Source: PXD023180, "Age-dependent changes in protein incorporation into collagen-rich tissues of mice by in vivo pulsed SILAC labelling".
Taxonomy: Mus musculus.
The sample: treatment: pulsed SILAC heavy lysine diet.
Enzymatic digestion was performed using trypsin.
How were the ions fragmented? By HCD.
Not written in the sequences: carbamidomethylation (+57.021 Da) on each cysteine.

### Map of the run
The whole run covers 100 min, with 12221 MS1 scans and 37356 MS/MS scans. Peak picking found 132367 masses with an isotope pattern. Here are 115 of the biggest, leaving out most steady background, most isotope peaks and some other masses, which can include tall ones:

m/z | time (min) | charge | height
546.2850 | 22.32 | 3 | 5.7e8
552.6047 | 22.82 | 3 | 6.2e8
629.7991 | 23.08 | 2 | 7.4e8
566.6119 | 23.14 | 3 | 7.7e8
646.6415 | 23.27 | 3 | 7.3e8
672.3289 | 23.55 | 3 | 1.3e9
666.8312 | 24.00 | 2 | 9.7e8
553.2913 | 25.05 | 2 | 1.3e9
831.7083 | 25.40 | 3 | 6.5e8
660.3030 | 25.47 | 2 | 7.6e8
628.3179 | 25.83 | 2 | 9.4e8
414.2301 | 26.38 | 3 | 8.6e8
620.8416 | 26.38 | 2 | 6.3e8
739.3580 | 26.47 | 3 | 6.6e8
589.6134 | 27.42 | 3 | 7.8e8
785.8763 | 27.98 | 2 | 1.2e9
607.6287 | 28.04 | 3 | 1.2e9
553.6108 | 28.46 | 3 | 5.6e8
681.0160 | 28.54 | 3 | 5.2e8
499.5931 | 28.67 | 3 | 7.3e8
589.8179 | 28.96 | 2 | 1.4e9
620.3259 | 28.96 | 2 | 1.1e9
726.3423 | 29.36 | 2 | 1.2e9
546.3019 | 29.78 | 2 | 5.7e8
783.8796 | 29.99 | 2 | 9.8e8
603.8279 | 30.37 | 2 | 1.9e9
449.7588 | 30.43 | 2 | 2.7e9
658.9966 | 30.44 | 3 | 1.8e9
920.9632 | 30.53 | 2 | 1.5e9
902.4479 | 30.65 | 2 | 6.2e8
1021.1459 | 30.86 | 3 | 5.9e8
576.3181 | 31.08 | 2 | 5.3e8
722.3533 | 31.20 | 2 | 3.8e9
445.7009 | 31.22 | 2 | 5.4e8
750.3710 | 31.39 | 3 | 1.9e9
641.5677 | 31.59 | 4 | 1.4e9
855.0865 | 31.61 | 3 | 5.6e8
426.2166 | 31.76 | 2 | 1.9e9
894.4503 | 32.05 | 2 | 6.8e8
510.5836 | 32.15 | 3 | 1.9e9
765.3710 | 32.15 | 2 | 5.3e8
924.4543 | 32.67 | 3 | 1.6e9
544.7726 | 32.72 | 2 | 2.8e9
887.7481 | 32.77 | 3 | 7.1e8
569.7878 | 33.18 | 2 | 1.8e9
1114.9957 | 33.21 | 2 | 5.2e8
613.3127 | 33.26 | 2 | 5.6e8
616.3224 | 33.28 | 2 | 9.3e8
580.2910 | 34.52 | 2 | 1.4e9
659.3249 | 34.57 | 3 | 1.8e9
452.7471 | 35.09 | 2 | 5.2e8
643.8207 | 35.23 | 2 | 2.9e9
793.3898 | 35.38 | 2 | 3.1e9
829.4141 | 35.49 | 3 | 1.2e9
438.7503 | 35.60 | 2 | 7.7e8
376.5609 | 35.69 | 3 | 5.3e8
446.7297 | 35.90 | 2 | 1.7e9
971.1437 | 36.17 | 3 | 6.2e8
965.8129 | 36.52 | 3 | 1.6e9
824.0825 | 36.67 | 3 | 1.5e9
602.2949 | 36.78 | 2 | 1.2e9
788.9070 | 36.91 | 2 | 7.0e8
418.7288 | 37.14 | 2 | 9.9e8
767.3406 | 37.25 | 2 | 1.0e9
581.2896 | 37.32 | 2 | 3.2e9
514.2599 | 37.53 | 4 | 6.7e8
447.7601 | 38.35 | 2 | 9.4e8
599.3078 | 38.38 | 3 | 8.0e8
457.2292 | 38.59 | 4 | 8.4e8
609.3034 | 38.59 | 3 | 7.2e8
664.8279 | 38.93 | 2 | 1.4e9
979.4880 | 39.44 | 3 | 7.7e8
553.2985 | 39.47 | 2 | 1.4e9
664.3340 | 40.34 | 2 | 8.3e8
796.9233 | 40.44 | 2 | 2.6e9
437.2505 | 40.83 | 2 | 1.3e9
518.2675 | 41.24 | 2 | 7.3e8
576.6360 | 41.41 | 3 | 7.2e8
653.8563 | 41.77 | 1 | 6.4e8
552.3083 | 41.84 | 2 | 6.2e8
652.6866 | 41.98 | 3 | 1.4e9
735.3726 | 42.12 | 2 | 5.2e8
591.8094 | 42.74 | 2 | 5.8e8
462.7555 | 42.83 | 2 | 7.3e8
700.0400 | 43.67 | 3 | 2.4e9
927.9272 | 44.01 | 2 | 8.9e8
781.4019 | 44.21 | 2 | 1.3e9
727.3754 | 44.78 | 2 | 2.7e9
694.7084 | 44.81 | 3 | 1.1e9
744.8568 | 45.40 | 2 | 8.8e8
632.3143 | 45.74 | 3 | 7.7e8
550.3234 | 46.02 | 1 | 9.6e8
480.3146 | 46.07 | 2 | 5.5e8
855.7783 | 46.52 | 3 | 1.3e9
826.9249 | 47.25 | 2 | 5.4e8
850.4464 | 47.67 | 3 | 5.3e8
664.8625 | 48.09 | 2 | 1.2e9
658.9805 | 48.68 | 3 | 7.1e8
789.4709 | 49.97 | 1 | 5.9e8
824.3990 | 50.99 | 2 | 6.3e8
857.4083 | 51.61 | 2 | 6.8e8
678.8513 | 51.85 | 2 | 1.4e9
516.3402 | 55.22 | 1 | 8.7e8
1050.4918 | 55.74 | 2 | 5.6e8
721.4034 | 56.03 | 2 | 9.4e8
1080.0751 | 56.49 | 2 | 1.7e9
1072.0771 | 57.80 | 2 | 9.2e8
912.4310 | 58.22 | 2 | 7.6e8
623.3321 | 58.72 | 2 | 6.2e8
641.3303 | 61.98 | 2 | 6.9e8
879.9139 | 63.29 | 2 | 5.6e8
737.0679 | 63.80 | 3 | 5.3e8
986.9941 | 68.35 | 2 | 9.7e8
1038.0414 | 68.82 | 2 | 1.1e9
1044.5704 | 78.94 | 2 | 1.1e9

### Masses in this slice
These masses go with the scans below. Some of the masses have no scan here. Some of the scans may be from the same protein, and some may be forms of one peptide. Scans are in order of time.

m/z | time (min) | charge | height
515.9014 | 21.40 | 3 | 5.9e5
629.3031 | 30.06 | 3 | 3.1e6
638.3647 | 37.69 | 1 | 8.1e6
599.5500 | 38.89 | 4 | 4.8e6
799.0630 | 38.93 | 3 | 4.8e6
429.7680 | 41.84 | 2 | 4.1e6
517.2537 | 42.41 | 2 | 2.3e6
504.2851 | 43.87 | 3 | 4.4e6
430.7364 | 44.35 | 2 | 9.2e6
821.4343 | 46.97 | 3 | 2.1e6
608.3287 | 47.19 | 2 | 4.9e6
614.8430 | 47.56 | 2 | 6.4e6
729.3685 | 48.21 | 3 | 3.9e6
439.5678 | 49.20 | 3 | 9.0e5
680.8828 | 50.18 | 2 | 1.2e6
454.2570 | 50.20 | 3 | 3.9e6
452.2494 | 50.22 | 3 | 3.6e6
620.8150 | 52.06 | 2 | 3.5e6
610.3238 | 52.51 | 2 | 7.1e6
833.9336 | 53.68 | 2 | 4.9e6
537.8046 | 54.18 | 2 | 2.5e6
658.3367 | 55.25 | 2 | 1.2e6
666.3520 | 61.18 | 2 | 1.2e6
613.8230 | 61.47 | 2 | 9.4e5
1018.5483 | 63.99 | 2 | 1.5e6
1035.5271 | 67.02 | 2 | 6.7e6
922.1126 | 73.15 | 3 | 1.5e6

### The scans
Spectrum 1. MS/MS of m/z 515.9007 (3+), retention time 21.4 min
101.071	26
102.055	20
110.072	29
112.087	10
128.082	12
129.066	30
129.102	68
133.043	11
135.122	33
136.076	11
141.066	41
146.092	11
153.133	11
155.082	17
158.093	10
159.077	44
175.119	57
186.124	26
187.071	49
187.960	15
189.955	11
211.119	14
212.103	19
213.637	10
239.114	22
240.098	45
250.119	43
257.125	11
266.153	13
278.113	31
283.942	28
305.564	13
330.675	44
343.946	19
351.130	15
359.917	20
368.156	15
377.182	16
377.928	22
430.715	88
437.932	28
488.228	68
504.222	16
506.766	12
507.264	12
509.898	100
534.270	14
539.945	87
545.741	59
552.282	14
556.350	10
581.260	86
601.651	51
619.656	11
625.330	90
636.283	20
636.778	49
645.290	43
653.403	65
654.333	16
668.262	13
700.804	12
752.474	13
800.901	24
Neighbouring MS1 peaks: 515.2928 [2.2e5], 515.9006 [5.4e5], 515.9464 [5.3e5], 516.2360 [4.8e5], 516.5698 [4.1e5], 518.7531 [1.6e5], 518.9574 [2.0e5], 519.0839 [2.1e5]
Candidates, best first:
* QQQADDAEERAER 0.99
Source protein: Isoform 2 of Tropomyosin alpha-3 chain (Tpm3, P21107-2) (or a close relative)
Peaks accounted for: 175.119: y1+, 266.153: y4++, 330.675: y5++, 430.715: y7++, 488.228: y8++, 545.741: y9++, 581.260: y10++, 645.290: y11++, 257.125: b2+, 158.093: y1-NH3+, 636.283: y11-H2O++, 636.778: y11-NH3++, 700.804: y12-NH3++, 239.114: b2-H2O+, 240.098: b2-NH3+, 368.156: b3-NH3+, 668.262: b6-H2O+, 101.071: a1+, 509.898: prec-H2O+++, 159.077: int. AD-CO, 187.071: int. AD, 102.055: imm E, 112.087: imm R-NH3

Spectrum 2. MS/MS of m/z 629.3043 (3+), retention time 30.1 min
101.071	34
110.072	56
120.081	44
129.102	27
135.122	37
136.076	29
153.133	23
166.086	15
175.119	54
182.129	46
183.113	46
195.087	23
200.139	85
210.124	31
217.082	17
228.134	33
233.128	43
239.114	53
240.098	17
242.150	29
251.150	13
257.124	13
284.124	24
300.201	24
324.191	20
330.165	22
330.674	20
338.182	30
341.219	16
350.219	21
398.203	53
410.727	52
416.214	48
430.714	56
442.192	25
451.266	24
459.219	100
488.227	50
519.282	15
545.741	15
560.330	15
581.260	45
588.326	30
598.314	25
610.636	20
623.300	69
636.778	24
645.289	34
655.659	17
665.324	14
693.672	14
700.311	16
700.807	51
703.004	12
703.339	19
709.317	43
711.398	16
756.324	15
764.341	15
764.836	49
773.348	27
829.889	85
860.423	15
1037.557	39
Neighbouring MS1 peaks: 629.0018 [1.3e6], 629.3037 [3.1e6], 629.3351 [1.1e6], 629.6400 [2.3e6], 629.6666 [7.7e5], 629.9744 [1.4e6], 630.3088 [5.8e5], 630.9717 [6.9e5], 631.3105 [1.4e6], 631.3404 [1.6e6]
Relative to scan 1, this peptide measures about 340.21 Da heavier. Recurring here: scan 1's y1+, y5++, y7++, y8++, y9++, y10++ and y11++.
Candidates, best first:
* QVLQQQADDAEERAER 0.99
Source protein: Isoform 2 of Tropomyosin alpha-3 chain (Tpm3, P21107-2) (or a close relative)
Peaks accounted for: 175.119: y1+, 330.674: y5++, 860.423: y7+, 430.714: y7++, 488.227: y8++, 545.741: y9++, 581.260: y10++, 645.289: y11++, 709.317: y12++, 773.348: y13++, 829.889: y14++, 228.134: b2+, 341.219: b3+, 636.778: y11-NH3++, 700.311: y12-H2O++, 700.807: y12-NH3++, 764.341: y13-H2O++, 764.836: y13-NH3++, 210.124: b2-H2O+, 324.191: b3-NH3+, 451.266: b4-H2O+, 101.071: a1+, 200.139: a2+, 623.300: prec-H2O+++, 242.150: int. LQ, 257.124: int. QQ

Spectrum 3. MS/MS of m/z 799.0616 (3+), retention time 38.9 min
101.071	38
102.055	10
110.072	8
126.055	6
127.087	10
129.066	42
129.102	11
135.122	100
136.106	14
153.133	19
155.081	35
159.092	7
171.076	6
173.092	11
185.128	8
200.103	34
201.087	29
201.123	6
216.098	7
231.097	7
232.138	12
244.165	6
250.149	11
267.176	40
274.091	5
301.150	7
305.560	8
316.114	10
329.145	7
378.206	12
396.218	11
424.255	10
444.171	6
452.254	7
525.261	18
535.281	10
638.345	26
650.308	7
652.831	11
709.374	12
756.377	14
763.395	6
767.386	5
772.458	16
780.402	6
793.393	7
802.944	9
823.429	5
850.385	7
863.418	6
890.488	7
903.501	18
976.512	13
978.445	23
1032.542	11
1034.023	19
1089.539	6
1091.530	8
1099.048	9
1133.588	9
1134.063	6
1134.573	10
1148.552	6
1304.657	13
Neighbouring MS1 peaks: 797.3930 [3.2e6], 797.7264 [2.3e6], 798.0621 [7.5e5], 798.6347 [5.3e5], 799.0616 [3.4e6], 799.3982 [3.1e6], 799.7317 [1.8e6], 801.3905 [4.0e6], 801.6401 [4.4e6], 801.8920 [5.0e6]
Candidates, best first:
* GAAEDGDK[Label:13C(6)]LDIGNTEMK[Label:13C(6)]LEENK[Label:13C(6)] 0.99
Source protein: B-cell receptor-associated protein 31 (Bcap31, Q61335)
Peaks accounted for: 153.133: y1+, 267.176: y2+, 396.218: y3+, 525.261: y4+, 638.345: y5+, 772.458: y6+, 903.501: y7+, 452.254: y7++, 1032.542: y8+, 1133.588: y9+, 1304.657: y11+, 652.831: y11++, 709.374: y12++, 823.429: y14++, 890.488: y15++, 976.512: y17++, 1034.023: y18++, 1134.063: y20++, 756.377: y20+++, 129.066: b2+, 200.103: b3+, 329.145: b4+, 444.171: b5+, 863.418: b9+, 978.445: b10+, 1091.530: b11+, 1148.552: b12+, 135.122: y1-H2O+, 136.106: y1-NH3+, 250.149: y2-NH3+, 378.206: y3-H2O+, 1089.539: y19-H2O++, 101.071: a2+, 301.150: a4+, 793.393: prec-NH3+++, 173.092: int. AE-CO, 201.087: int. AE, 216.098: int. NT, 231.097: int. TE, 316.114: int. AED, 102.055: imm E, 1134.573: y20++ isotope

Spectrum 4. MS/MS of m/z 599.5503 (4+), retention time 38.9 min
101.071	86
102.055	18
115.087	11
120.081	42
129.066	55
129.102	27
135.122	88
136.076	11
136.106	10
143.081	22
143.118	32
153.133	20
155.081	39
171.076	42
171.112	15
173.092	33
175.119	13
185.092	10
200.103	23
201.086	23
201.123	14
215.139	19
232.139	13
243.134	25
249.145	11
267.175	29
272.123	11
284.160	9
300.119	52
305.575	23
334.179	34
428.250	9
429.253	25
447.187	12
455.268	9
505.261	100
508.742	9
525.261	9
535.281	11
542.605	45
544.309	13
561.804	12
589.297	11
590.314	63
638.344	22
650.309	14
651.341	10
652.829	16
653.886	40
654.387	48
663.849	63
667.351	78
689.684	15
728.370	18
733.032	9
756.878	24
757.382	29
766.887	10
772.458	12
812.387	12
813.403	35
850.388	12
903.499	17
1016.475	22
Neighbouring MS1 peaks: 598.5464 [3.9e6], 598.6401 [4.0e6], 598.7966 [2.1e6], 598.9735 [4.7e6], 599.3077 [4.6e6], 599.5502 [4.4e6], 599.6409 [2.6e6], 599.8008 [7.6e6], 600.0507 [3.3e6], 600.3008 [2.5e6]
The same neutral mass as scan 3, in a different charge state and at about the same time. Shared peaks include that scan's b3+, y1+, y2+, y4+, y5+, y6+, y7+ and y11++.
Candidates, best first:
* GAAEDGDK[Label:13C(6)]LDIGNTEMK[Label:13C(6)]LEENK[Label:13C(6)] 0.99
Source protein: B-cell receptor-associated protein 31 (Bcap31, Q61335)
Peaks accounted for: 153.133: y1+, 267.175: y2+, 525.261: y4+, 638.344: y5+, 772.458: y6+, 903.499: y7+, 652.829: y11++, 766.887: y13++, 651.341: y17+++, 689.684: y18+++, 129.066: b2+, 200.103: b3+, 135.122: y1-H2O+, 136.106: y1-NH3+, 101.071: a2+, 102.055: imm E

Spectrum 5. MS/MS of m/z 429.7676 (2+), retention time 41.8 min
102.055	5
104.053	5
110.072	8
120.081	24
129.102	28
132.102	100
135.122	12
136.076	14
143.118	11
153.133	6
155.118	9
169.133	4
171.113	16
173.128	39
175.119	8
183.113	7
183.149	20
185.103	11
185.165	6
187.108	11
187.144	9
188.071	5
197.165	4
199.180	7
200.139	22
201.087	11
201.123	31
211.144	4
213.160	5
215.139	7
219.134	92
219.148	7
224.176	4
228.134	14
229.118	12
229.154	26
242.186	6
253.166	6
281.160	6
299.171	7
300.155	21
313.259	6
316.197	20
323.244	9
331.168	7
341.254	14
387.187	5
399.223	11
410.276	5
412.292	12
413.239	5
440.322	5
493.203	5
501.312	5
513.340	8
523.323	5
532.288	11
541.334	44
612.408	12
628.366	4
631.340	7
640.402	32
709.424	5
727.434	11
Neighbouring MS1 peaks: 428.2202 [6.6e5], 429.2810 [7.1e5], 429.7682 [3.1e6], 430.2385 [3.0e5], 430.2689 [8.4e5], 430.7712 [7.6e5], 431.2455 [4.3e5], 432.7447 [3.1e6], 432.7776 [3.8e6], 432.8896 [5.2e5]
Candidates, best first:
* KLVAEVSL 0.99
Source protein: Protein-glutamine gamma-glutamyltransferase 2 (Tgm2, P21981)
Peaks accounted for: 132.102: y1+, 219.134: y2+, 242.186: b2+, 341.254: b3+, 412.292: b4+, 541.334: b5+, 640.402: b6+, 727.434: b7+, 201.123: y2-H2O+, 224.176: b2-H2O+, 323.244: b3-H2O+, 523.323: b5-H2O+, 709.424: b7-H2O+, 313.259: a3+, 513.340: a5+, 612.408: a6+, 143.118: int. VA-CO, 171.113: int. VA, 185.165: int. LV-CO, 187.108: int. VS, 201.087: int. AE, 213.160: int. LV, 229.118: int. EV, 300.155: int. VAE, 387.187: int. AEVS, 399.223: int. VAEV, 413.239: int. LVAE, 102.055: imm E

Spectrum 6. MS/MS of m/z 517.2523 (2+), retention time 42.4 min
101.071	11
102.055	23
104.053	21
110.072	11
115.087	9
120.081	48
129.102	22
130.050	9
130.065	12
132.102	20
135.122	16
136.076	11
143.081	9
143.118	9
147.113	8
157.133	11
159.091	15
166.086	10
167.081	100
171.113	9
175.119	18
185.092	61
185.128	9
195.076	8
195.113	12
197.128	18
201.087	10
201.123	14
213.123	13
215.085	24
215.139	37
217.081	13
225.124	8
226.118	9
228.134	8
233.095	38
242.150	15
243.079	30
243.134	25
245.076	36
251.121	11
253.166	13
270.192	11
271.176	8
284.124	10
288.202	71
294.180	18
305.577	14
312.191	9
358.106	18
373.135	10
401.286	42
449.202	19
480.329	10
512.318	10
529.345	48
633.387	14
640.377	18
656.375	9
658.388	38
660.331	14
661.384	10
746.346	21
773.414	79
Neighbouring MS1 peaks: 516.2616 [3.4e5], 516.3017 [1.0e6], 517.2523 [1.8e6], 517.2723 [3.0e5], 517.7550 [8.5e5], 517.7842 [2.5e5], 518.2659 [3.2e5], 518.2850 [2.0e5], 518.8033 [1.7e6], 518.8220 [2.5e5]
Candidates, best first:
* EMDEQIRL 0.99
Source protein: Isoform 2 of Tropomyosin alpha-3 chain (Tpm3, P21107-2) (or a close relative)
Peaks accounted for: 132.102: y1+, 288.202: y2+, 401.286: y3+, 529.345: y4+, 658.388: y5+, 773.414: y6+, 270.192: y2-H2O+, 271.176: y2-NH3+, 512.318: y4-NH3+, 640.377: y5-H2O+, 243.079: b2-H2O+, 358.106: b3-H2O+, 102.055: a1+, 233.095: a2+, 373.135: int. DEQ, 101.071: imm Q, 104.053: imm M

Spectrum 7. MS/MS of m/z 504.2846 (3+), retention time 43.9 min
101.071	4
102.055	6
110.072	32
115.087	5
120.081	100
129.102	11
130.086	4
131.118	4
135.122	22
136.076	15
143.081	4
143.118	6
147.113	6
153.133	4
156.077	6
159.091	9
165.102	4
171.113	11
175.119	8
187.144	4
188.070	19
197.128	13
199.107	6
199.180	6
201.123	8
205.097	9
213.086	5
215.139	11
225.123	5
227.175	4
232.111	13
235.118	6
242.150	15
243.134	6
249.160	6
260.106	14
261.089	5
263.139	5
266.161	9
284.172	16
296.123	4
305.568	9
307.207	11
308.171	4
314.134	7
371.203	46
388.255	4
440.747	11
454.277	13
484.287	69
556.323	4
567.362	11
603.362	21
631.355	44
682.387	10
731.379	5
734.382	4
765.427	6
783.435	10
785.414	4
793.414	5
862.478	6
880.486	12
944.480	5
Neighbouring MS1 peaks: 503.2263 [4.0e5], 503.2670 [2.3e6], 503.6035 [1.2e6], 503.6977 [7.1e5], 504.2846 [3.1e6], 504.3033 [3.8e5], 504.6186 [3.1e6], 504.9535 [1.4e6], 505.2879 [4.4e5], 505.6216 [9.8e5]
Candidates, best first:
* RVDLFPTDIGLHK 0.99
Source protein: Protein-glutamine gamma-glutamyltransferase 2 (Tgm2, P21981)
Peaks accounted for: 147.113: y1+, 284.172: y2+, 454.277: y4+, 567.362: y5+, 682.387: y6+, 783.435: y7+, 880.486: y8+, 440.747: y8++, 371.203: b3+, 484.287: b4+, 631.355: b5+, 944.480: b8+, 129.102: y1-H2O+, 130.086: y1-NH3+, 266.161: y2-H2O+, 765.427: y7-H2O+, 862.478: y8-H2O+, 120.081: b2-NH3++, 603.362: a5+, 143.118: int. IG-CO, 171.113: int. IG, 199.107: int. PT, 296.123: int. PTD-H2O, 308.171: int. GLH, 314.134: int. PTD, 110.072: imm H

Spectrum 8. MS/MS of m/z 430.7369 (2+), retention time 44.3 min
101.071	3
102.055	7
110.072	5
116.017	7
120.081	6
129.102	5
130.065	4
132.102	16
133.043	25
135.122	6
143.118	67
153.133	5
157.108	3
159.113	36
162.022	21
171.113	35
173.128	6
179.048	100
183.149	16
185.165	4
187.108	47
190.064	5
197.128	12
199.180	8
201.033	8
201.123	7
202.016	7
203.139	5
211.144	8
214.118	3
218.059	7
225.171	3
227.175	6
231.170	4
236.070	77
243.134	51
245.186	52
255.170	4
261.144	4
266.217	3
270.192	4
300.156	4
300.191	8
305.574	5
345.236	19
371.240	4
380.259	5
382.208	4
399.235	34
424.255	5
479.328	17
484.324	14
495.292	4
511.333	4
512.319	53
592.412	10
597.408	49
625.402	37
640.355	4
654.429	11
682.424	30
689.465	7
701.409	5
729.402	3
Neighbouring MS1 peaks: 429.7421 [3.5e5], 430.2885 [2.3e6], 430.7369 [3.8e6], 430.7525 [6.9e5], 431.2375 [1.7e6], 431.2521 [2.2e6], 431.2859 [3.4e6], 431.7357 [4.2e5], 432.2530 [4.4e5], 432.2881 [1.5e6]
Candidates, best first:
* RLELLGC 0.98
Source protein: Lactadherin (Mfge8, P21956) (or a close relative)
Peaks accounted for: 179.048: y1+, 236.070: y2+, 270.192: b2+, 399.235: b3+, 512.319: b4+, 625.402: b5+, 682.424: b6+, 218.059: y2-H2O+, 382.208: b3-NH3+, 495.292: b4-NH3+, 371.240: a3+, 484.324: a4+, 597.408: a5+, 654.429: a6+, 102.055: imm E, 133.043: imm C(cam)

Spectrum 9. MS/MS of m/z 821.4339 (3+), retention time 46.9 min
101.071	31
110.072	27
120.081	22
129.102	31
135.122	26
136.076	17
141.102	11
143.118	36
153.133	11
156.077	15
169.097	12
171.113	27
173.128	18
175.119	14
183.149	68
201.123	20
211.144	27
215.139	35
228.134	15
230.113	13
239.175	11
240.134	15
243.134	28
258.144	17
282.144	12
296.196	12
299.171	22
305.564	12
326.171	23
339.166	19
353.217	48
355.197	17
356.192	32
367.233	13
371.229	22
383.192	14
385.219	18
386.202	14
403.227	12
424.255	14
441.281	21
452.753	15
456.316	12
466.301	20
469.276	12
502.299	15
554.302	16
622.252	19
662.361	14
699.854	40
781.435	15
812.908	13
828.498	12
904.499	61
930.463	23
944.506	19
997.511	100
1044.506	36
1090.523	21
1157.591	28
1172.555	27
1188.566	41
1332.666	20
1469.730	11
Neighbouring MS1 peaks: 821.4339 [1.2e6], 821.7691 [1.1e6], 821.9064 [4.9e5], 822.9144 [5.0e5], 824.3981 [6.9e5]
Candidates, best first:
* VTIN[Deamidated]GSIM[Oxidation]PVCLPRKEAASLMR isolated at M+2 0.35
Source protein: Mannan-binding lectin serine protease 2 (Masp2, Q91WP0), if the peptide is right
Peaks accounted for: 175.119: y1+, 944.506: y16++, 201.123: b2+, 930.463: b9+, 296.196: b3-H2O+, 1172.555: b11-NH3+, 173.128: a2+

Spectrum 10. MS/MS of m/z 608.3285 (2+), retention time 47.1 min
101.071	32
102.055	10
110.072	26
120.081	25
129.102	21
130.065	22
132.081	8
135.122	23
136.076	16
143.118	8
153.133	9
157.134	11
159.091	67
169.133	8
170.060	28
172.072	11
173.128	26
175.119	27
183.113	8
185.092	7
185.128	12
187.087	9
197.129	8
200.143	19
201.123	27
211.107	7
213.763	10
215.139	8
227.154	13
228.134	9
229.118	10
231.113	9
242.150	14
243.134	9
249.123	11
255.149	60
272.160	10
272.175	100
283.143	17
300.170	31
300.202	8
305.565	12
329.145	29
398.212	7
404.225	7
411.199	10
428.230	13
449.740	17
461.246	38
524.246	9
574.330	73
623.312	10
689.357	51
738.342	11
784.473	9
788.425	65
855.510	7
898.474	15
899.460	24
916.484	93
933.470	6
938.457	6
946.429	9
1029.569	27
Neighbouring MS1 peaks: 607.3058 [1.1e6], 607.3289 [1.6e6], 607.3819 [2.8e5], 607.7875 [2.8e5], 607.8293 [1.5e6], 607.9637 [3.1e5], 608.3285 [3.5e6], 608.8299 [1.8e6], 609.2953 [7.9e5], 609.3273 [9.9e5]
Candidates, best first:
* WLQVDLGTQR 0.99
Source protein: Lactadherin (Mfge8, P21956)
Peaks accounted for: 175.119: y1+, 404.225: y3+, 461.246: y4+, 574.330: y5+, 689.357: y6+, 788.425: y7+, 916.484: y8+, 1029.569: y9+, 300.170: b2+, 428.230: b3+, 898.474: y8-H2O+, 899.460: y8-NH3+, 449.740: y8-H2O++, 411.199: b3-NH3+, 272.175: a2+, 201.123: int. DL-CO, 228.134: int. QV, 229.118: int. DL, 242.150: int. LQ, 272.160: int. LGT, 101.071: imm Q, 159.091: imm W

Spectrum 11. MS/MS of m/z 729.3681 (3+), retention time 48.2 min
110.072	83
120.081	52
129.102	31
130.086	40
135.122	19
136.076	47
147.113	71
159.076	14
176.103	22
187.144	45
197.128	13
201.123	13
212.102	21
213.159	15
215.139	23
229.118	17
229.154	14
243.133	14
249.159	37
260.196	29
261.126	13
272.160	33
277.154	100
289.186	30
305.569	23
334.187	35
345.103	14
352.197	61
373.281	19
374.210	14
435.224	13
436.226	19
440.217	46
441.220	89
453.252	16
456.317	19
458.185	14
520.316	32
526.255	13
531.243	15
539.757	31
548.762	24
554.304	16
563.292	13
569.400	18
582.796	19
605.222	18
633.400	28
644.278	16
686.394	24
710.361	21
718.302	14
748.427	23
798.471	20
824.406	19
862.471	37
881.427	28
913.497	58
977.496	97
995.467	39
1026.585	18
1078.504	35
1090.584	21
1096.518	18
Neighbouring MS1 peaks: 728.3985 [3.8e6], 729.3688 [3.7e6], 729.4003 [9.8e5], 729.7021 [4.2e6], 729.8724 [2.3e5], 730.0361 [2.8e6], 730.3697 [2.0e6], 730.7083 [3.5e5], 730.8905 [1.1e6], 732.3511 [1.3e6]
Candidates, best first:
* ITHPNFNGNTLDNDIM[Oxidation]LIK 0.99
Source protein: Trypsin (P00761, Sus scrofa), a common contaminant
Peaks accounted for: 147.113: y1+, 260.196: y2+, 373.281: y3+, 187.144: y3++, 520.316: y4+, 633.400: y5+, 748.427: y6+, 862.471: y7+, 977.496: y8+, 1090.584: y9+, 215.139: b2+, 352.197: b3+, 563.292: b5+, 710.361: b6+, 824.406: b7+, 881.427: b8+, 441.220: b8++, 995.467: b9+, 1096.518: b10+, 548.762: b10++, 129.102: y1-H2O+, 130.086: y1-NH3+, 456.317: y4-CH4SO+, 569.400: y5-CH4SO+, 798.471: y7-CH4SO+, 913.497: y8-CH4SO+, 1026.585: y9-CH4SO+, 197.128: b2-H2O+, 334.187: b3-H2O+, 1078.504: b10-H2O+, 539.757: b10-H2O++, 201.123: int. LD-CO, 212.102: int. PN, 229.118: int. LD, 261.126: int. IM[Oxidation], 345.103: int. DND, 374.210: int. IM[Oxidation]L, 458.185: int. LDND, 644.278: int. PNFNGN, 110.072: imm H, 120.081: imm F

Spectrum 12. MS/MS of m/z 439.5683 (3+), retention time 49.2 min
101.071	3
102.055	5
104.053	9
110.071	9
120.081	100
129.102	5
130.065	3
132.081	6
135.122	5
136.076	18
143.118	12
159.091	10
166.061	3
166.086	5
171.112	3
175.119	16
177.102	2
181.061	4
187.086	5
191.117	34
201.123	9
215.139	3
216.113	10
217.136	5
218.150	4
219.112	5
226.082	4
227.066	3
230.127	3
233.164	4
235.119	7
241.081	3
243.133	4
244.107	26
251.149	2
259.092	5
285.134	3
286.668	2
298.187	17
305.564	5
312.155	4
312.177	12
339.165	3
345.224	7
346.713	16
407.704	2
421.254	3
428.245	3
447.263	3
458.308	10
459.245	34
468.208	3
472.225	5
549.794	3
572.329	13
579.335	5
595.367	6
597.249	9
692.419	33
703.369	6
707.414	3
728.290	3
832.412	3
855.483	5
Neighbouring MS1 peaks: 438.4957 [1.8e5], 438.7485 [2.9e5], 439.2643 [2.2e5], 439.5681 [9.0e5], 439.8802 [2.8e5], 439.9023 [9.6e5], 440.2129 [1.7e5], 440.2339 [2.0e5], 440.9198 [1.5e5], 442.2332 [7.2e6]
Candidates, best first:
* AFGWYPHLGRL 0.99
Source protein: Lactadherin (Mfge8, P21956)
Peaks accounted for: 345.224: y3+, 458.308: y4+, 595.367: y5+, 298.187: y5++, 692.419: y6+, 346.713: y6++, 855.483: y7+, 428.245: y7++, 549.794: y9++, 219.112: b2+, 191.117: a2+, 143.118: int. LG-CO, 171.112: int. LG, 216.113: int. GW-CO, 235.119: int. PH, 244.107: int. GW, 251.149: int. HL, 110.071: imm H, 120.081: imm F, 136.076: imm Y, 159.091: imm W

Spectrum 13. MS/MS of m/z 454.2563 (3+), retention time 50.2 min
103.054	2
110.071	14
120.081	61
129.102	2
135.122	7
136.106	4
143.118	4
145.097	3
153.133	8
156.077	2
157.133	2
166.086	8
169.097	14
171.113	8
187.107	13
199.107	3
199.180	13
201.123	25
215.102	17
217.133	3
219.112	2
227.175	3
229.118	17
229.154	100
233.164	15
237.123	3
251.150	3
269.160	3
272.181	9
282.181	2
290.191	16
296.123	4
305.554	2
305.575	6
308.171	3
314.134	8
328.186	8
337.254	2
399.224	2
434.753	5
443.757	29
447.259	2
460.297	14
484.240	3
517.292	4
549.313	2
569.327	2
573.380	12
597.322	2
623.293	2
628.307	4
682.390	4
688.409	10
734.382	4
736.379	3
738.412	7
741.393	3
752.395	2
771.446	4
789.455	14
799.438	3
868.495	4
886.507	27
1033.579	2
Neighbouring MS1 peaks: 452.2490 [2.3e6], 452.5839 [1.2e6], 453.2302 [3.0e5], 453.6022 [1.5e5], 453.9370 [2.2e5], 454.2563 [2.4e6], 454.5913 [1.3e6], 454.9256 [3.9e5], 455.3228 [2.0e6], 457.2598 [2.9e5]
Candidates, best first:
* VDLFPTDIGLHK[Label:13C(6)] 0.99
Source protein: Protein-glutamine gamma-glutamyltransferase 2 (Tgm2, P21981)
Peaks accounted for: 153.133: y1+, 290.191: y2+, 460.297: y4+, 573.380: y5+, 688.409: y6+, 789.455: y7+, 886.507: y8+, 443.757: y8++, 1033.579: y9+, 517.292: y9++, 215.102: b2+, 328.186: b3+, 135.122: y1-H2O+, 136.106: y1-NH3+, 272.181: y2-H2O+, 771.446: y7-H2O+, 868.495: y8-H2O+, 434.753: y8-H2O++, 187.107: a2+, 143.118: int. IG-CO, 171.113: int. IG, 199.107: int. PT, 201.123: int. DL-CO, 229.118: int. DL, 251.150: int. LH, 296.123: int. PTD-H2O, 308.171: int. GLH, 314.134: int. PTD, 399.224: int. DIGL, 484.240: int. PTDIG, 597.322: int. PTDIGL, 110.071: imm H, 120.081: imm F

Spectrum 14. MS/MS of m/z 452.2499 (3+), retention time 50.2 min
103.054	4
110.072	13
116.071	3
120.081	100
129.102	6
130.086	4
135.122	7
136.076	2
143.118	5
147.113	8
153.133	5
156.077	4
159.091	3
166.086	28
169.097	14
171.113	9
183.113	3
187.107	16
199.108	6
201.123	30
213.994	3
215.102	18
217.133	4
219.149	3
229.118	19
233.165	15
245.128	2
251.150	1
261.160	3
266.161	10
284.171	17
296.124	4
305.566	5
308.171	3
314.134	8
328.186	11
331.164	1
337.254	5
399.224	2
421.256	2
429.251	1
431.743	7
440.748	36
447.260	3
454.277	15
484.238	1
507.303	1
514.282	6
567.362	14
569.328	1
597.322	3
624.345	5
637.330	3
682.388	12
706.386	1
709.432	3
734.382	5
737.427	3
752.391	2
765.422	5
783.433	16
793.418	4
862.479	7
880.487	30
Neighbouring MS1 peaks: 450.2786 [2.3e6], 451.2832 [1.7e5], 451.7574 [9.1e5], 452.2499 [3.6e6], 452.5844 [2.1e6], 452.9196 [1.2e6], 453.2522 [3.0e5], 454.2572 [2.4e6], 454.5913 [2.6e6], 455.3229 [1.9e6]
Compared with scan 13, the neutral mass is about 6.02 Da lighter. The peaks in common include scan 13's b2+ and b3+. Shifted by that mass: that scan's y1+ to 147.113, y2+ to 284.171, y4+ to 454.277, y5+ to 567.362, y6+ to 682.388.
Candidates, best first:
* VDLFPTDIGLHK 0.99
Source protein: Protein-glutamine gamma-glutamyltransferase 2 (Tgm2, P21981)
Peaks accounted for: 147.113: y1+, 284.171: y2+, 454.277: y4+, 567.362: y5+, 682.388: y6+, 783.433: y7+, 880.487: y8+, 440.748: y8++, 514.282: y9++, 215.102: b2+, 328.186: b3+, 129.102: y1-H2O+, 130.086: y1-NH3+, 266.161: y2-H2O+, 765.422: y7-H2O+, 862.479: y8-H2O+, 431.743: y8-H2O++, 187.107: a2+, 143.118: int. IG-CO, 171.113: int. IG, 199.108: int. PT, 201.123: int. DL-CO, 217.133: int. FP-CO, 229.118: int. DL, 233.165: int. LF-CO, 245.128: int. FP, 251.150: int. LH, 261.160: int. LF, 296.124: int. PTD-H2O, 308.171: int. GLH, 314.134: int. PTD, 399.224: int. DIGL, 421.256: int. IGLH, 484.238: int. PTDIG, 597.322: int. PTDIGL, 110.072: imm H, 120.081: imm F

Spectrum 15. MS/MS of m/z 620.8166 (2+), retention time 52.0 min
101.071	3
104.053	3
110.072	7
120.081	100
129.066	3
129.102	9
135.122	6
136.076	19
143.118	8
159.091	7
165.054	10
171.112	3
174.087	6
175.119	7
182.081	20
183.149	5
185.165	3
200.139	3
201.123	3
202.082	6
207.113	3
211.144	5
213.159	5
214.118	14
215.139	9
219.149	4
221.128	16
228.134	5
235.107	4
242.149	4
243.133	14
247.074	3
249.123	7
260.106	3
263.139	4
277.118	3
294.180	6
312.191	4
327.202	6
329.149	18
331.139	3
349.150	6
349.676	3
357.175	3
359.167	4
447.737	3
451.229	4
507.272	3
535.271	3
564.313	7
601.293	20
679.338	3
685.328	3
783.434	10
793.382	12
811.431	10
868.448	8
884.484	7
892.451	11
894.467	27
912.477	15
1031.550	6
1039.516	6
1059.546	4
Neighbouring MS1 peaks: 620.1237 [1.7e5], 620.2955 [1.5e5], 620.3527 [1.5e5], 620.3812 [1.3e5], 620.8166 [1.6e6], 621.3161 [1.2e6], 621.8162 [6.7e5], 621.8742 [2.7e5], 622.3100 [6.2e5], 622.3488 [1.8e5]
Candidates, best first:
* SDRIEPLTFY 0.99
Source protein: Ectonucleotide pyrophosphatase/phosphodiesterase family member 1 (Enpp1, P06802)
Peaks accounted for: 182.081: y1+, 329.149: y2+, 359.167: b3+, 601.293: b5+, 349.676: b6++, 811.431: b7+, 912.477: b8+, 1059.546: b9+, 894.467: b8-H2O+, 447.737: b8-H2O++, 783.434: a7+, 884.484: a8+, 1031.550: a9+, 183.149: int. PL-CO, 211.144: int. PL, 215.139: int. LT, 221.128: int. TF-CO, 243.133: int. IE, 249.123: int. TF, 294.180: int. PLT-H2O, 312.191: int. PLT, 120.081: imm F, 136.076: imm Y

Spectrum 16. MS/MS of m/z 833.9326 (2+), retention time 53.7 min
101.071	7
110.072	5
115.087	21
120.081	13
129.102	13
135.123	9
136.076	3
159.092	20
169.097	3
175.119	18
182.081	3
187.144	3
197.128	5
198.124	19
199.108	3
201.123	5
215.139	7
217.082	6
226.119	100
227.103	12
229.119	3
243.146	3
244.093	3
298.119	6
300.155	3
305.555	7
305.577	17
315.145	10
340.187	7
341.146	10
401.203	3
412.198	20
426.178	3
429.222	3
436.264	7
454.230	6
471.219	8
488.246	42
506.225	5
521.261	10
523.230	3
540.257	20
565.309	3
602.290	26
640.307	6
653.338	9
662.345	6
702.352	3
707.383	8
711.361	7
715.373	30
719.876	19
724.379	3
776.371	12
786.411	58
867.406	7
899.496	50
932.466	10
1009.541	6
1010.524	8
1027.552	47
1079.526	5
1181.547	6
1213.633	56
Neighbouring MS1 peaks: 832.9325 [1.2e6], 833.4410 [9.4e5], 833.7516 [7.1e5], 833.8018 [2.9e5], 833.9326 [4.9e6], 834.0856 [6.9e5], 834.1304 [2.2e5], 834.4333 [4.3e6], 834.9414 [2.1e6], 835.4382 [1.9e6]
Candidates, best first:
* LDPQWQLALNPSER 0.99
Source protein: Ectonucleotide pyrophosphatase/phosphodiesterase family member 1 (Enpp1, P06802)
Peaks accounted for: 175.119: y1+, 488.246: y4+, 602.290: y5+, 715.373: y6+, 786.411: y7+, 899.496: y8+, 1027.552: y9+, 1213.633: y10+, 719.876: y12++, 229.119: b2+, 454.230: b4+, 640.307: b5+, 471.219: y4-NH3+, 1009.541: y9-H2O+, 1010.524: y9-NH3+, 662.345: y11-H2O++, 711.361: y12-NH3++, 201.123: a2+, 198.124: int. PQ-CO, 217.082: int. SE, 226.119: int. PQ, 315.145: int. QW, 341.146: int. DPQ, 412.198: int. PQW, 540.257: int. PQWQ, 653.338: int. PQWQL, 724.379: int. PQWQLA, 101.071: imm Q, 159.092: imm W

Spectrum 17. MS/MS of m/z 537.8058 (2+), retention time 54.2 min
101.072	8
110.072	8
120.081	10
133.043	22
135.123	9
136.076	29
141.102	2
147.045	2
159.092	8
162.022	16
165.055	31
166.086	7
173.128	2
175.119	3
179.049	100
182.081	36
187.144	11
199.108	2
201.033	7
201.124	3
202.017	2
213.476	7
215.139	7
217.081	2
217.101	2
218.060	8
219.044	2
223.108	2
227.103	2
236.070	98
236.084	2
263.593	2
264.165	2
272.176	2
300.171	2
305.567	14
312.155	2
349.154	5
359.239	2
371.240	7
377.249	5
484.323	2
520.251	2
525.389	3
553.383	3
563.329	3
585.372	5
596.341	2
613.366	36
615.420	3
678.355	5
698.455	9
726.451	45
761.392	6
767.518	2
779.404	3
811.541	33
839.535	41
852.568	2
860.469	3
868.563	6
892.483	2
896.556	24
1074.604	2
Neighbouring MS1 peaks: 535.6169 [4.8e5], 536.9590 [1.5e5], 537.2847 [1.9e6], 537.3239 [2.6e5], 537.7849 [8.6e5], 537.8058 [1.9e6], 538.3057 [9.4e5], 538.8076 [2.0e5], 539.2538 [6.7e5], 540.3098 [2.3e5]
Against scan 8, this peptide measures about 214.14 Da heavier. Shared peaks include scan 8's y1+ and y2+. Moved by the same mass: scan 8's b2+ to 484.323 (b4+ here), b3+ to 613.366 (b5+ here), b4+ to 726.451 (b6+ here), b5+ to 839.535 (b7+ here), b6+ to 896.556 (b8+ here).
Candidates, best first:
* TLRLELLGC 0.90
Source protein: Lactadherin (Mfge8, P21956)
Peaks accounted for: 179.049: y1+, 236.070: y2+, 349.154: y3+, 860.469: y7+, 215.139: b2+, 371.240: b3+, 484.323: b4+, 613.366: b5+, 726.451: b6+, 839.535: b7+, 896.556: b8+, 218.060: y2-H2O+, 596.341: b5-NH3+, 187.144: a2+, 585.372: a5+, 698.455: a6+, 811.541: a7+, 868.563: a8+, 1074.604: prec+, 133.043: imm C(cam)

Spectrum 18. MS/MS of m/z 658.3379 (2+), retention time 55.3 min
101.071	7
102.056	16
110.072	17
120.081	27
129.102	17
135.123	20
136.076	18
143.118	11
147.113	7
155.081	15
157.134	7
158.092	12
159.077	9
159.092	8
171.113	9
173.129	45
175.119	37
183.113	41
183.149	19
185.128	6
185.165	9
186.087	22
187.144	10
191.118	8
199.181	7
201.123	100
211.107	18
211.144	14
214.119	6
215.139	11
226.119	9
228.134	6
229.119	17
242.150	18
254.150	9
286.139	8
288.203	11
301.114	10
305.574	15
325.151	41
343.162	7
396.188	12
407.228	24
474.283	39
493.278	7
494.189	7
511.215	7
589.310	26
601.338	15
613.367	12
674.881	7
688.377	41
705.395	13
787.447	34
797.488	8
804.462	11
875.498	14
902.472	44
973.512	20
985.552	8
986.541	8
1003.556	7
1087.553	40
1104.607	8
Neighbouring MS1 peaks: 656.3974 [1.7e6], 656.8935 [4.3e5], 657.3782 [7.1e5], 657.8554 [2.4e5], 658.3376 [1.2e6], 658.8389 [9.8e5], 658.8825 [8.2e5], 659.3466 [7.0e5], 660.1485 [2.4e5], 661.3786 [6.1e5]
Candidates, best first:
* EVNADVVDWIR 0.99
Source protein: Protein-glutamine gamma-glutamyltransferase 2 (Tgm2, P21981)
Peaks accounted for: 175.119: y1+, 288.203: y2+, 474.283: y3+, 589.310: y4+, 688.377: y5+, 787.447: y6+, 902.472: y7+, 973.512: y8+, 1087.553: y9+, 229.119: b2+, 343.162: b3+, 158.092: y1-NH3+, 211.107: b2-H2O+, 325.151: b3-H2O+, 396.188: b4-H2O+, 511.215: b5-H2O+, 102.056: a1+, 201.123: a2+, 186.087: int. NA, 214.119: int. VN, 286.139: int. ADV, 301.114: int. NAD, 159.092: imm W

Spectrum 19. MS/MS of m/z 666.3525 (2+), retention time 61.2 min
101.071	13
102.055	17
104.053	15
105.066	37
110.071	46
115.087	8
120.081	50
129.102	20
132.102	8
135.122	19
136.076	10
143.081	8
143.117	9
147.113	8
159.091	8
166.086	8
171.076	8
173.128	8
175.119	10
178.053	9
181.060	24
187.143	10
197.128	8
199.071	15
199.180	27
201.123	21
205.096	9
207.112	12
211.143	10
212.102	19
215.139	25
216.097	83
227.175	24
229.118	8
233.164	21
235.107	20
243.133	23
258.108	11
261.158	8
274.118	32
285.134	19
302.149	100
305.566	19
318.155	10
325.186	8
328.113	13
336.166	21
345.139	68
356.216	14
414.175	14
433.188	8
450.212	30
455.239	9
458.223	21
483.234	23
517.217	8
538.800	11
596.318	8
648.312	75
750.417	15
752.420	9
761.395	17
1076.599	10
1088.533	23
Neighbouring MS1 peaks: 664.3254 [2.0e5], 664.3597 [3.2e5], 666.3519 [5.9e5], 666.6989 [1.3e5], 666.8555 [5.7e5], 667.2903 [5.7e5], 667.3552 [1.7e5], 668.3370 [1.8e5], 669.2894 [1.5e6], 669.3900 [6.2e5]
Candidates, best first:
* SQEILIPTHFF 0.99
Source protein: Ectonucleotide pyrophosphatase/phosphodiesterase family member 1 (Enpp1, P06802)
Peaks accounted for: 166.086: y1+, 450.212: y3+, 648.312: y5+, 761.395: y6+, 216.097: b2+, 345.139: b3+, 458.223: b4+, 199.071: b2-NH3+, 328.113: b3-NH3+, 318.155: int. PTH-H2O, 336.166: int. PTH, 356.216: int. EIL, 483.234: int. PTHF, 101.071: imm Q, 102.055: imm E, 110.071: imm H, 120.081: imm F

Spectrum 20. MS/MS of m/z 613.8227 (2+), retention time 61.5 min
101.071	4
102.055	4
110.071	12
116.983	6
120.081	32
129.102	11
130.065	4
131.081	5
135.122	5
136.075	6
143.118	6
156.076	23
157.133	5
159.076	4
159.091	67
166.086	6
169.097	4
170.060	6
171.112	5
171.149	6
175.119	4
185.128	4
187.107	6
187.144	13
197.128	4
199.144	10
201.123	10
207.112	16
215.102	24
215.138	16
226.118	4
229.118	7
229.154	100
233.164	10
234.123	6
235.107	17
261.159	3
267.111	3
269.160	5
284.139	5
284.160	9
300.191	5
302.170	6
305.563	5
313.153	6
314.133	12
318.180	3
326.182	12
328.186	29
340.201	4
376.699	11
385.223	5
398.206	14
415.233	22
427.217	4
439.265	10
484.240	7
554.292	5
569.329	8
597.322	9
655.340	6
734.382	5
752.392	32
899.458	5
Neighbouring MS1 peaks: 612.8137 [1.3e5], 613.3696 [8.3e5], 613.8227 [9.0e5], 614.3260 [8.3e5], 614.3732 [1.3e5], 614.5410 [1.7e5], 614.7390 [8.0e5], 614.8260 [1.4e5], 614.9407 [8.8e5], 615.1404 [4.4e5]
Compared with scan 14, the neutral mass is about 128.10 Da lighter. Recurring here: that scan's b2+ and b3+. Shifted by that mass: scan 14's y2+ to 156.076 (y1+ here), y4+ to 326.182 (y3+ here), y5+ to 439.265 (y4+ here), y6+ to 554.292 (y5+ here), y7+ to 655.340 (y6+ here).
Candidates, best first:
* VDLFPTDIGLH 0.99
Source protein: Protein-glutamine gamma-glutamyltransferase 2 (Tgm2, P21981)
Peaks accounted for: 156.076: y1+, 269.160: y2+, 326.182: y3+, 439.265: y4+, 554.292: y5+, 655.340: y6+, 752.392: y7+, 376.699: y7++, 899.458: y8+, 215.102: b2+, 328.186: b3+, 734.382: y7-H2O+, 187.107: a2+, 300.191: a3+, 314.133: int. PTD, 427.217: int. PTDI, 484.240: int. PTDIG, 597.322: int. PTDIGL, 110.071: imm H, 120.081: imm F

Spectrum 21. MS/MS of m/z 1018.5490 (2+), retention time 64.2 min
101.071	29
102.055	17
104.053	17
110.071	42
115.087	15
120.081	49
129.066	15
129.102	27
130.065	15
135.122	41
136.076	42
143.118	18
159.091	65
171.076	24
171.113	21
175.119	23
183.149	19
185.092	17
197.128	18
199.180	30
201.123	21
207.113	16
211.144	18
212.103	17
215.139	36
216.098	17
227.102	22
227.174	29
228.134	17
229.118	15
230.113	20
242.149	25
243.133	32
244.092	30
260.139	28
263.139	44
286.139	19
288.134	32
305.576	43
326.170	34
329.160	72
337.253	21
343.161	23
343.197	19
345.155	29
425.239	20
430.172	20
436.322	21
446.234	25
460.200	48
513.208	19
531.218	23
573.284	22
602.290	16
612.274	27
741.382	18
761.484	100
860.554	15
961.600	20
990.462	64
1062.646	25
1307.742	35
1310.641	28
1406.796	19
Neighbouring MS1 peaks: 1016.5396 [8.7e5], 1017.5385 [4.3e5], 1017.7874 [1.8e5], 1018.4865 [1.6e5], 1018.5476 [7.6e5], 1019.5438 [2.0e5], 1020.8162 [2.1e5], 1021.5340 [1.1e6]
Candidates, best first:
* TWGADVVNMTTVPEVVLAK[Label:13C(6)] 0.99
Source protein: S-methyl-5'-thioadenosine phosphorylase (Mtap, Q9CQ65)
Peaks accounted for: 337.253: y3+, 436.322: y4+, 761.484: y7+, 860.554: y8+, 961.600: y9+, 1062.646: y10+, 1307.742: y12+, 1406.796: y13+, 288.134: b2+, 345.155: b3+, 531.218: b5+, 135.122: y1-H2O+, 513.208: b5-H2O+, 612.274: b6-H2O+, 260.139: a2+, 244.092: int. GAD, 286.139: int. ADV, 326.170: int. VPE, 343.161: int. GADV, 425.239: int. VPEV, 430.172: int. WGAD, 102.055: imm E, 104.053: imm M, 159.091: imm W

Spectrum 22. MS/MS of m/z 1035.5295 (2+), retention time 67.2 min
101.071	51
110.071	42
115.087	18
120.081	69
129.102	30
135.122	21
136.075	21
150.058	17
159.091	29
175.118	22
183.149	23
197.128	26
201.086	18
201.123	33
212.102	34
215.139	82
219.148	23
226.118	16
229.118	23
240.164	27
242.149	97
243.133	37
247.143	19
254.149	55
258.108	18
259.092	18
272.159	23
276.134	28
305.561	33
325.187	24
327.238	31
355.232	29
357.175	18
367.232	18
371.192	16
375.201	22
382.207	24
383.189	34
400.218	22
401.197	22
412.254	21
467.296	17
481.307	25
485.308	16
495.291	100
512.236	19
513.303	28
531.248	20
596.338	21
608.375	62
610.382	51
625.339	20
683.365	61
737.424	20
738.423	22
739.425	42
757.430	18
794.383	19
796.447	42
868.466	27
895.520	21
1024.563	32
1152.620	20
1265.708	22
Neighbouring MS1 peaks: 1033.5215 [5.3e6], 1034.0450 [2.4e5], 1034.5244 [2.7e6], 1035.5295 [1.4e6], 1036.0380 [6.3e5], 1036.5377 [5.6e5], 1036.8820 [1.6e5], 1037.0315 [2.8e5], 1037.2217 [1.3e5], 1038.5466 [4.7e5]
Candidates, best first:
* VFQTEAELQEVISDLQSK[Label:13C(6)] 0.90
Source protein: DNA repair protein RAD50 (Rad50, P70388)
Peaks accounted for: 240.164: y2+, 481.307: y4+, 596.338: y5+, 683.365: y6+, 796.447: y7+, 895.520: y8+, 1024.563: y9+, 1152.620: y10+, 1265.708: y11+, 247.143: b2+, 375.201: b3+, 135.122: y1-H2O+, 219.148: a2+, 357.175: int. QEV, 371.192: int. ELQ, 101.071: imm Q, 120.081: imm F

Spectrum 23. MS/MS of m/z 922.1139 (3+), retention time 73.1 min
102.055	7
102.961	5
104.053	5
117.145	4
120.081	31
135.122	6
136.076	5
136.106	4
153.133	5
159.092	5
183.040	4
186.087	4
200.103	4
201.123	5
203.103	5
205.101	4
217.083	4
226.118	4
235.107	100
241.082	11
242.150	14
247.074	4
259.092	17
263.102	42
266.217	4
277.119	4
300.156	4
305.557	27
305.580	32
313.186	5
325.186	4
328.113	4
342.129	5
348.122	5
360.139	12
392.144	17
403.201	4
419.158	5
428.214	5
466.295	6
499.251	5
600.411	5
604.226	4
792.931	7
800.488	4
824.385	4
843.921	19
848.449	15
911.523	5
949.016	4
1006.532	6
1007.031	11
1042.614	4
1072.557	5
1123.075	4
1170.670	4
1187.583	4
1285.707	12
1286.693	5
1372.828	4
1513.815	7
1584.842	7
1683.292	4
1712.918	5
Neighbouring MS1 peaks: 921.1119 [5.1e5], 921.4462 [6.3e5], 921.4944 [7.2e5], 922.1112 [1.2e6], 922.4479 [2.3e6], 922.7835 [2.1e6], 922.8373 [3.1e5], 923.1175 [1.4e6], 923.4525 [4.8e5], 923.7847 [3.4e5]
Candidates, best first:
* DFEETMDALQADIDQLEAEK[Label:13C(6)]AELK[Label:13C(6)] 0.99
Source protein: Dynactin subunit 1 (Dctn1, O08788)
Peaks accounted for: 153.133: y1+, 266.217: y2+, 466.295: y4+, 600.411: y5+, 800.488: y7+, 1042.614: y9+, 1170.670: y10+, 1285.707: y11+, 1513.815: y13+, 1584.842: y14+, 792.931: y14++, 1712.918: y15+, 949.016: y17++, 1006.532: y18++, 263.102: b2+, 392.144: b3+, 135.122: y1-H2O+, 136.106: y1-NH3+, 911.523: y8-H2O+, 848.449: y15-NH3++, 604.226: b5-H2O+, 235.107: a2+, 200.103: int. QA, 241.082: int. EE-H2O, 242.150: int. LQ, 247.074: int. MD, 259.092: int. EE, 277.119: int. FE, 300.156: int. DAL, 313.186: int. ALQ, 342.129: int. EET-H2O, 348.122: int. TMD, 360.139: int. EET, 419.158: int. TMDA, 428.214: int. DALQ, 102.055: imm E, 104.053: imm M, 120.081: imm F, 1007.031: y18++ isotope

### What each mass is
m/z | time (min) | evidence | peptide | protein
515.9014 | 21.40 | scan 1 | QQQADDAEERAER | Tpm3 (or a close relative)
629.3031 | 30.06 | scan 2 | QVLQQQADDAEERAER | Tpm3 (or a close relative)
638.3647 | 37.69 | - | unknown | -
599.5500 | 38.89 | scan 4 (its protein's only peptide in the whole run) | GAAEDGDK[Label:13C(6)]LDIGNTEMK[Label:13C(6)]LEENK[Label:13C(6)] | Bcap31 (rests on one peptide)
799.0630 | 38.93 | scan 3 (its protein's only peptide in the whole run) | GAAEDGDK[Label:13C(6)]LDIGNTEMK[Label:13C(6)]LEENK[Label:13C(6)] | Bcap31 (rests on one peptide)
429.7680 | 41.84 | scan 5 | KLVAEVSL | Tgm2
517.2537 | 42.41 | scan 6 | EMDEQIRL | Tpm3 (or a close relative)
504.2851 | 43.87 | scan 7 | RVDLFPTDIGLHK | Tgm2
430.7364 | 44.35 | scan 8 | RLELLGC | Mfge8 (or a close relative)
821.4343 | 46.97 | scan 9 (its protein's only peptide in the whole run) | VTIN[Deamidated]GSIM[Oxidation]PVCLPRKEAASLMR isolated at M+2 (only a guess) | Masp2, if the peptide is right (rests on one peptide)
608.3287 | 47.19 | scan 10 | WLQVDLGTQR | Mfge8
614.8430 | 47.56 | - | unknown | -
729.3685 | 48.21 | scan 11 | ITHPNFNGNTLDNDIM[Oxidation]LIK | Trypsin (P00761) of Sus scrofa, a contaminant
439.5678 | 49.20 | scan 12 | AFGWYPHLGRL | Mfge8
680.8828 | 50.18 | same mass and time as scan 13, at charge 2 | VDLFPTDIGLHK[Label:13C(6)] | Tgm2
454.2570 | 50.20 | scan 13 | VDLFPTDIGLHK[Label:13C(6)] | Tgm2
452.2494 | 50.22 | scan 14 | VDLFPTDIGLHK | Tgm2
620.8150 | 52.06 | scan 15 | SDRIEPLTFY | Enpp1
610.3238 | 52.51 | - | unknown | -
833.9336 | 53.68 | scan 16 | LDPQWQLALNPSER | Enpp1
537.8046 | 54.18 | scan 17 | TLRLELLGC | Mfge8
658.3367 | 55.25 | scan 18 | EVNADVVDWIR | Tgm2
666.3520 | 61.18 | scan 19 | SQEILIPTHFF | Enpp1
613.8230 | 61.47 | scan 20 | VDLFPTDIGLH | Tgm2
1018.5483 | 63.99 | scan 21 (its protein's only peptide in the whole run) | TWGADVVNMTTVPEVVLAK[Label:13C(6)] | Mtap (rests on one peptide)
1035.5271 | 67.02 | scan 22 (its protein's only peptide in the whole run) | VFQTEAELQEVISDLQSK[Label:13C(6)] | Rad50 (rests on one peptide)
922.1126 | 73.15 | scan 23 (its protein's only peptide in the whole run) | DFEETMDALQADIDQLEAEK[Label:13C(6)]AELK[Label:13C(6)] | Dctn1 (rests on one peptide)

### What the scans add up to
- Scans 1, 2 and 6: 3 peptides of Isoform 2 of Tropomyosin alpha-3 chain (Tpm3, P21107-2). These scans cover residues 15-30 and 156-163 of its 248 residues. Each could also come from a close relative.
- Scans 5, 7, 13, 14, 18 and 20: 5 peptides of Protein-glutamine gamma-glutamyltransferase 2 (Tgm2, P21981). These scans cover residues 396-406, 601-608 and 650-662 of its 686 residues.
- Scans 8, 10, 12 and 17: 4 peptides of Lactadherin (Mfge8, P21956). These scans cover residues 337-347, 366-375 and 455-463 of its 463 residues. 1 of the peptides could also come from a close relative.
- Scans 15, 16 and 19: 3 peptides of Ectonucleotide pyrophosphatase/phosphodiesterase family member 1 (Enpp1, P06802). These scans cover residues 486-509 and 803-813 of its 906 residues.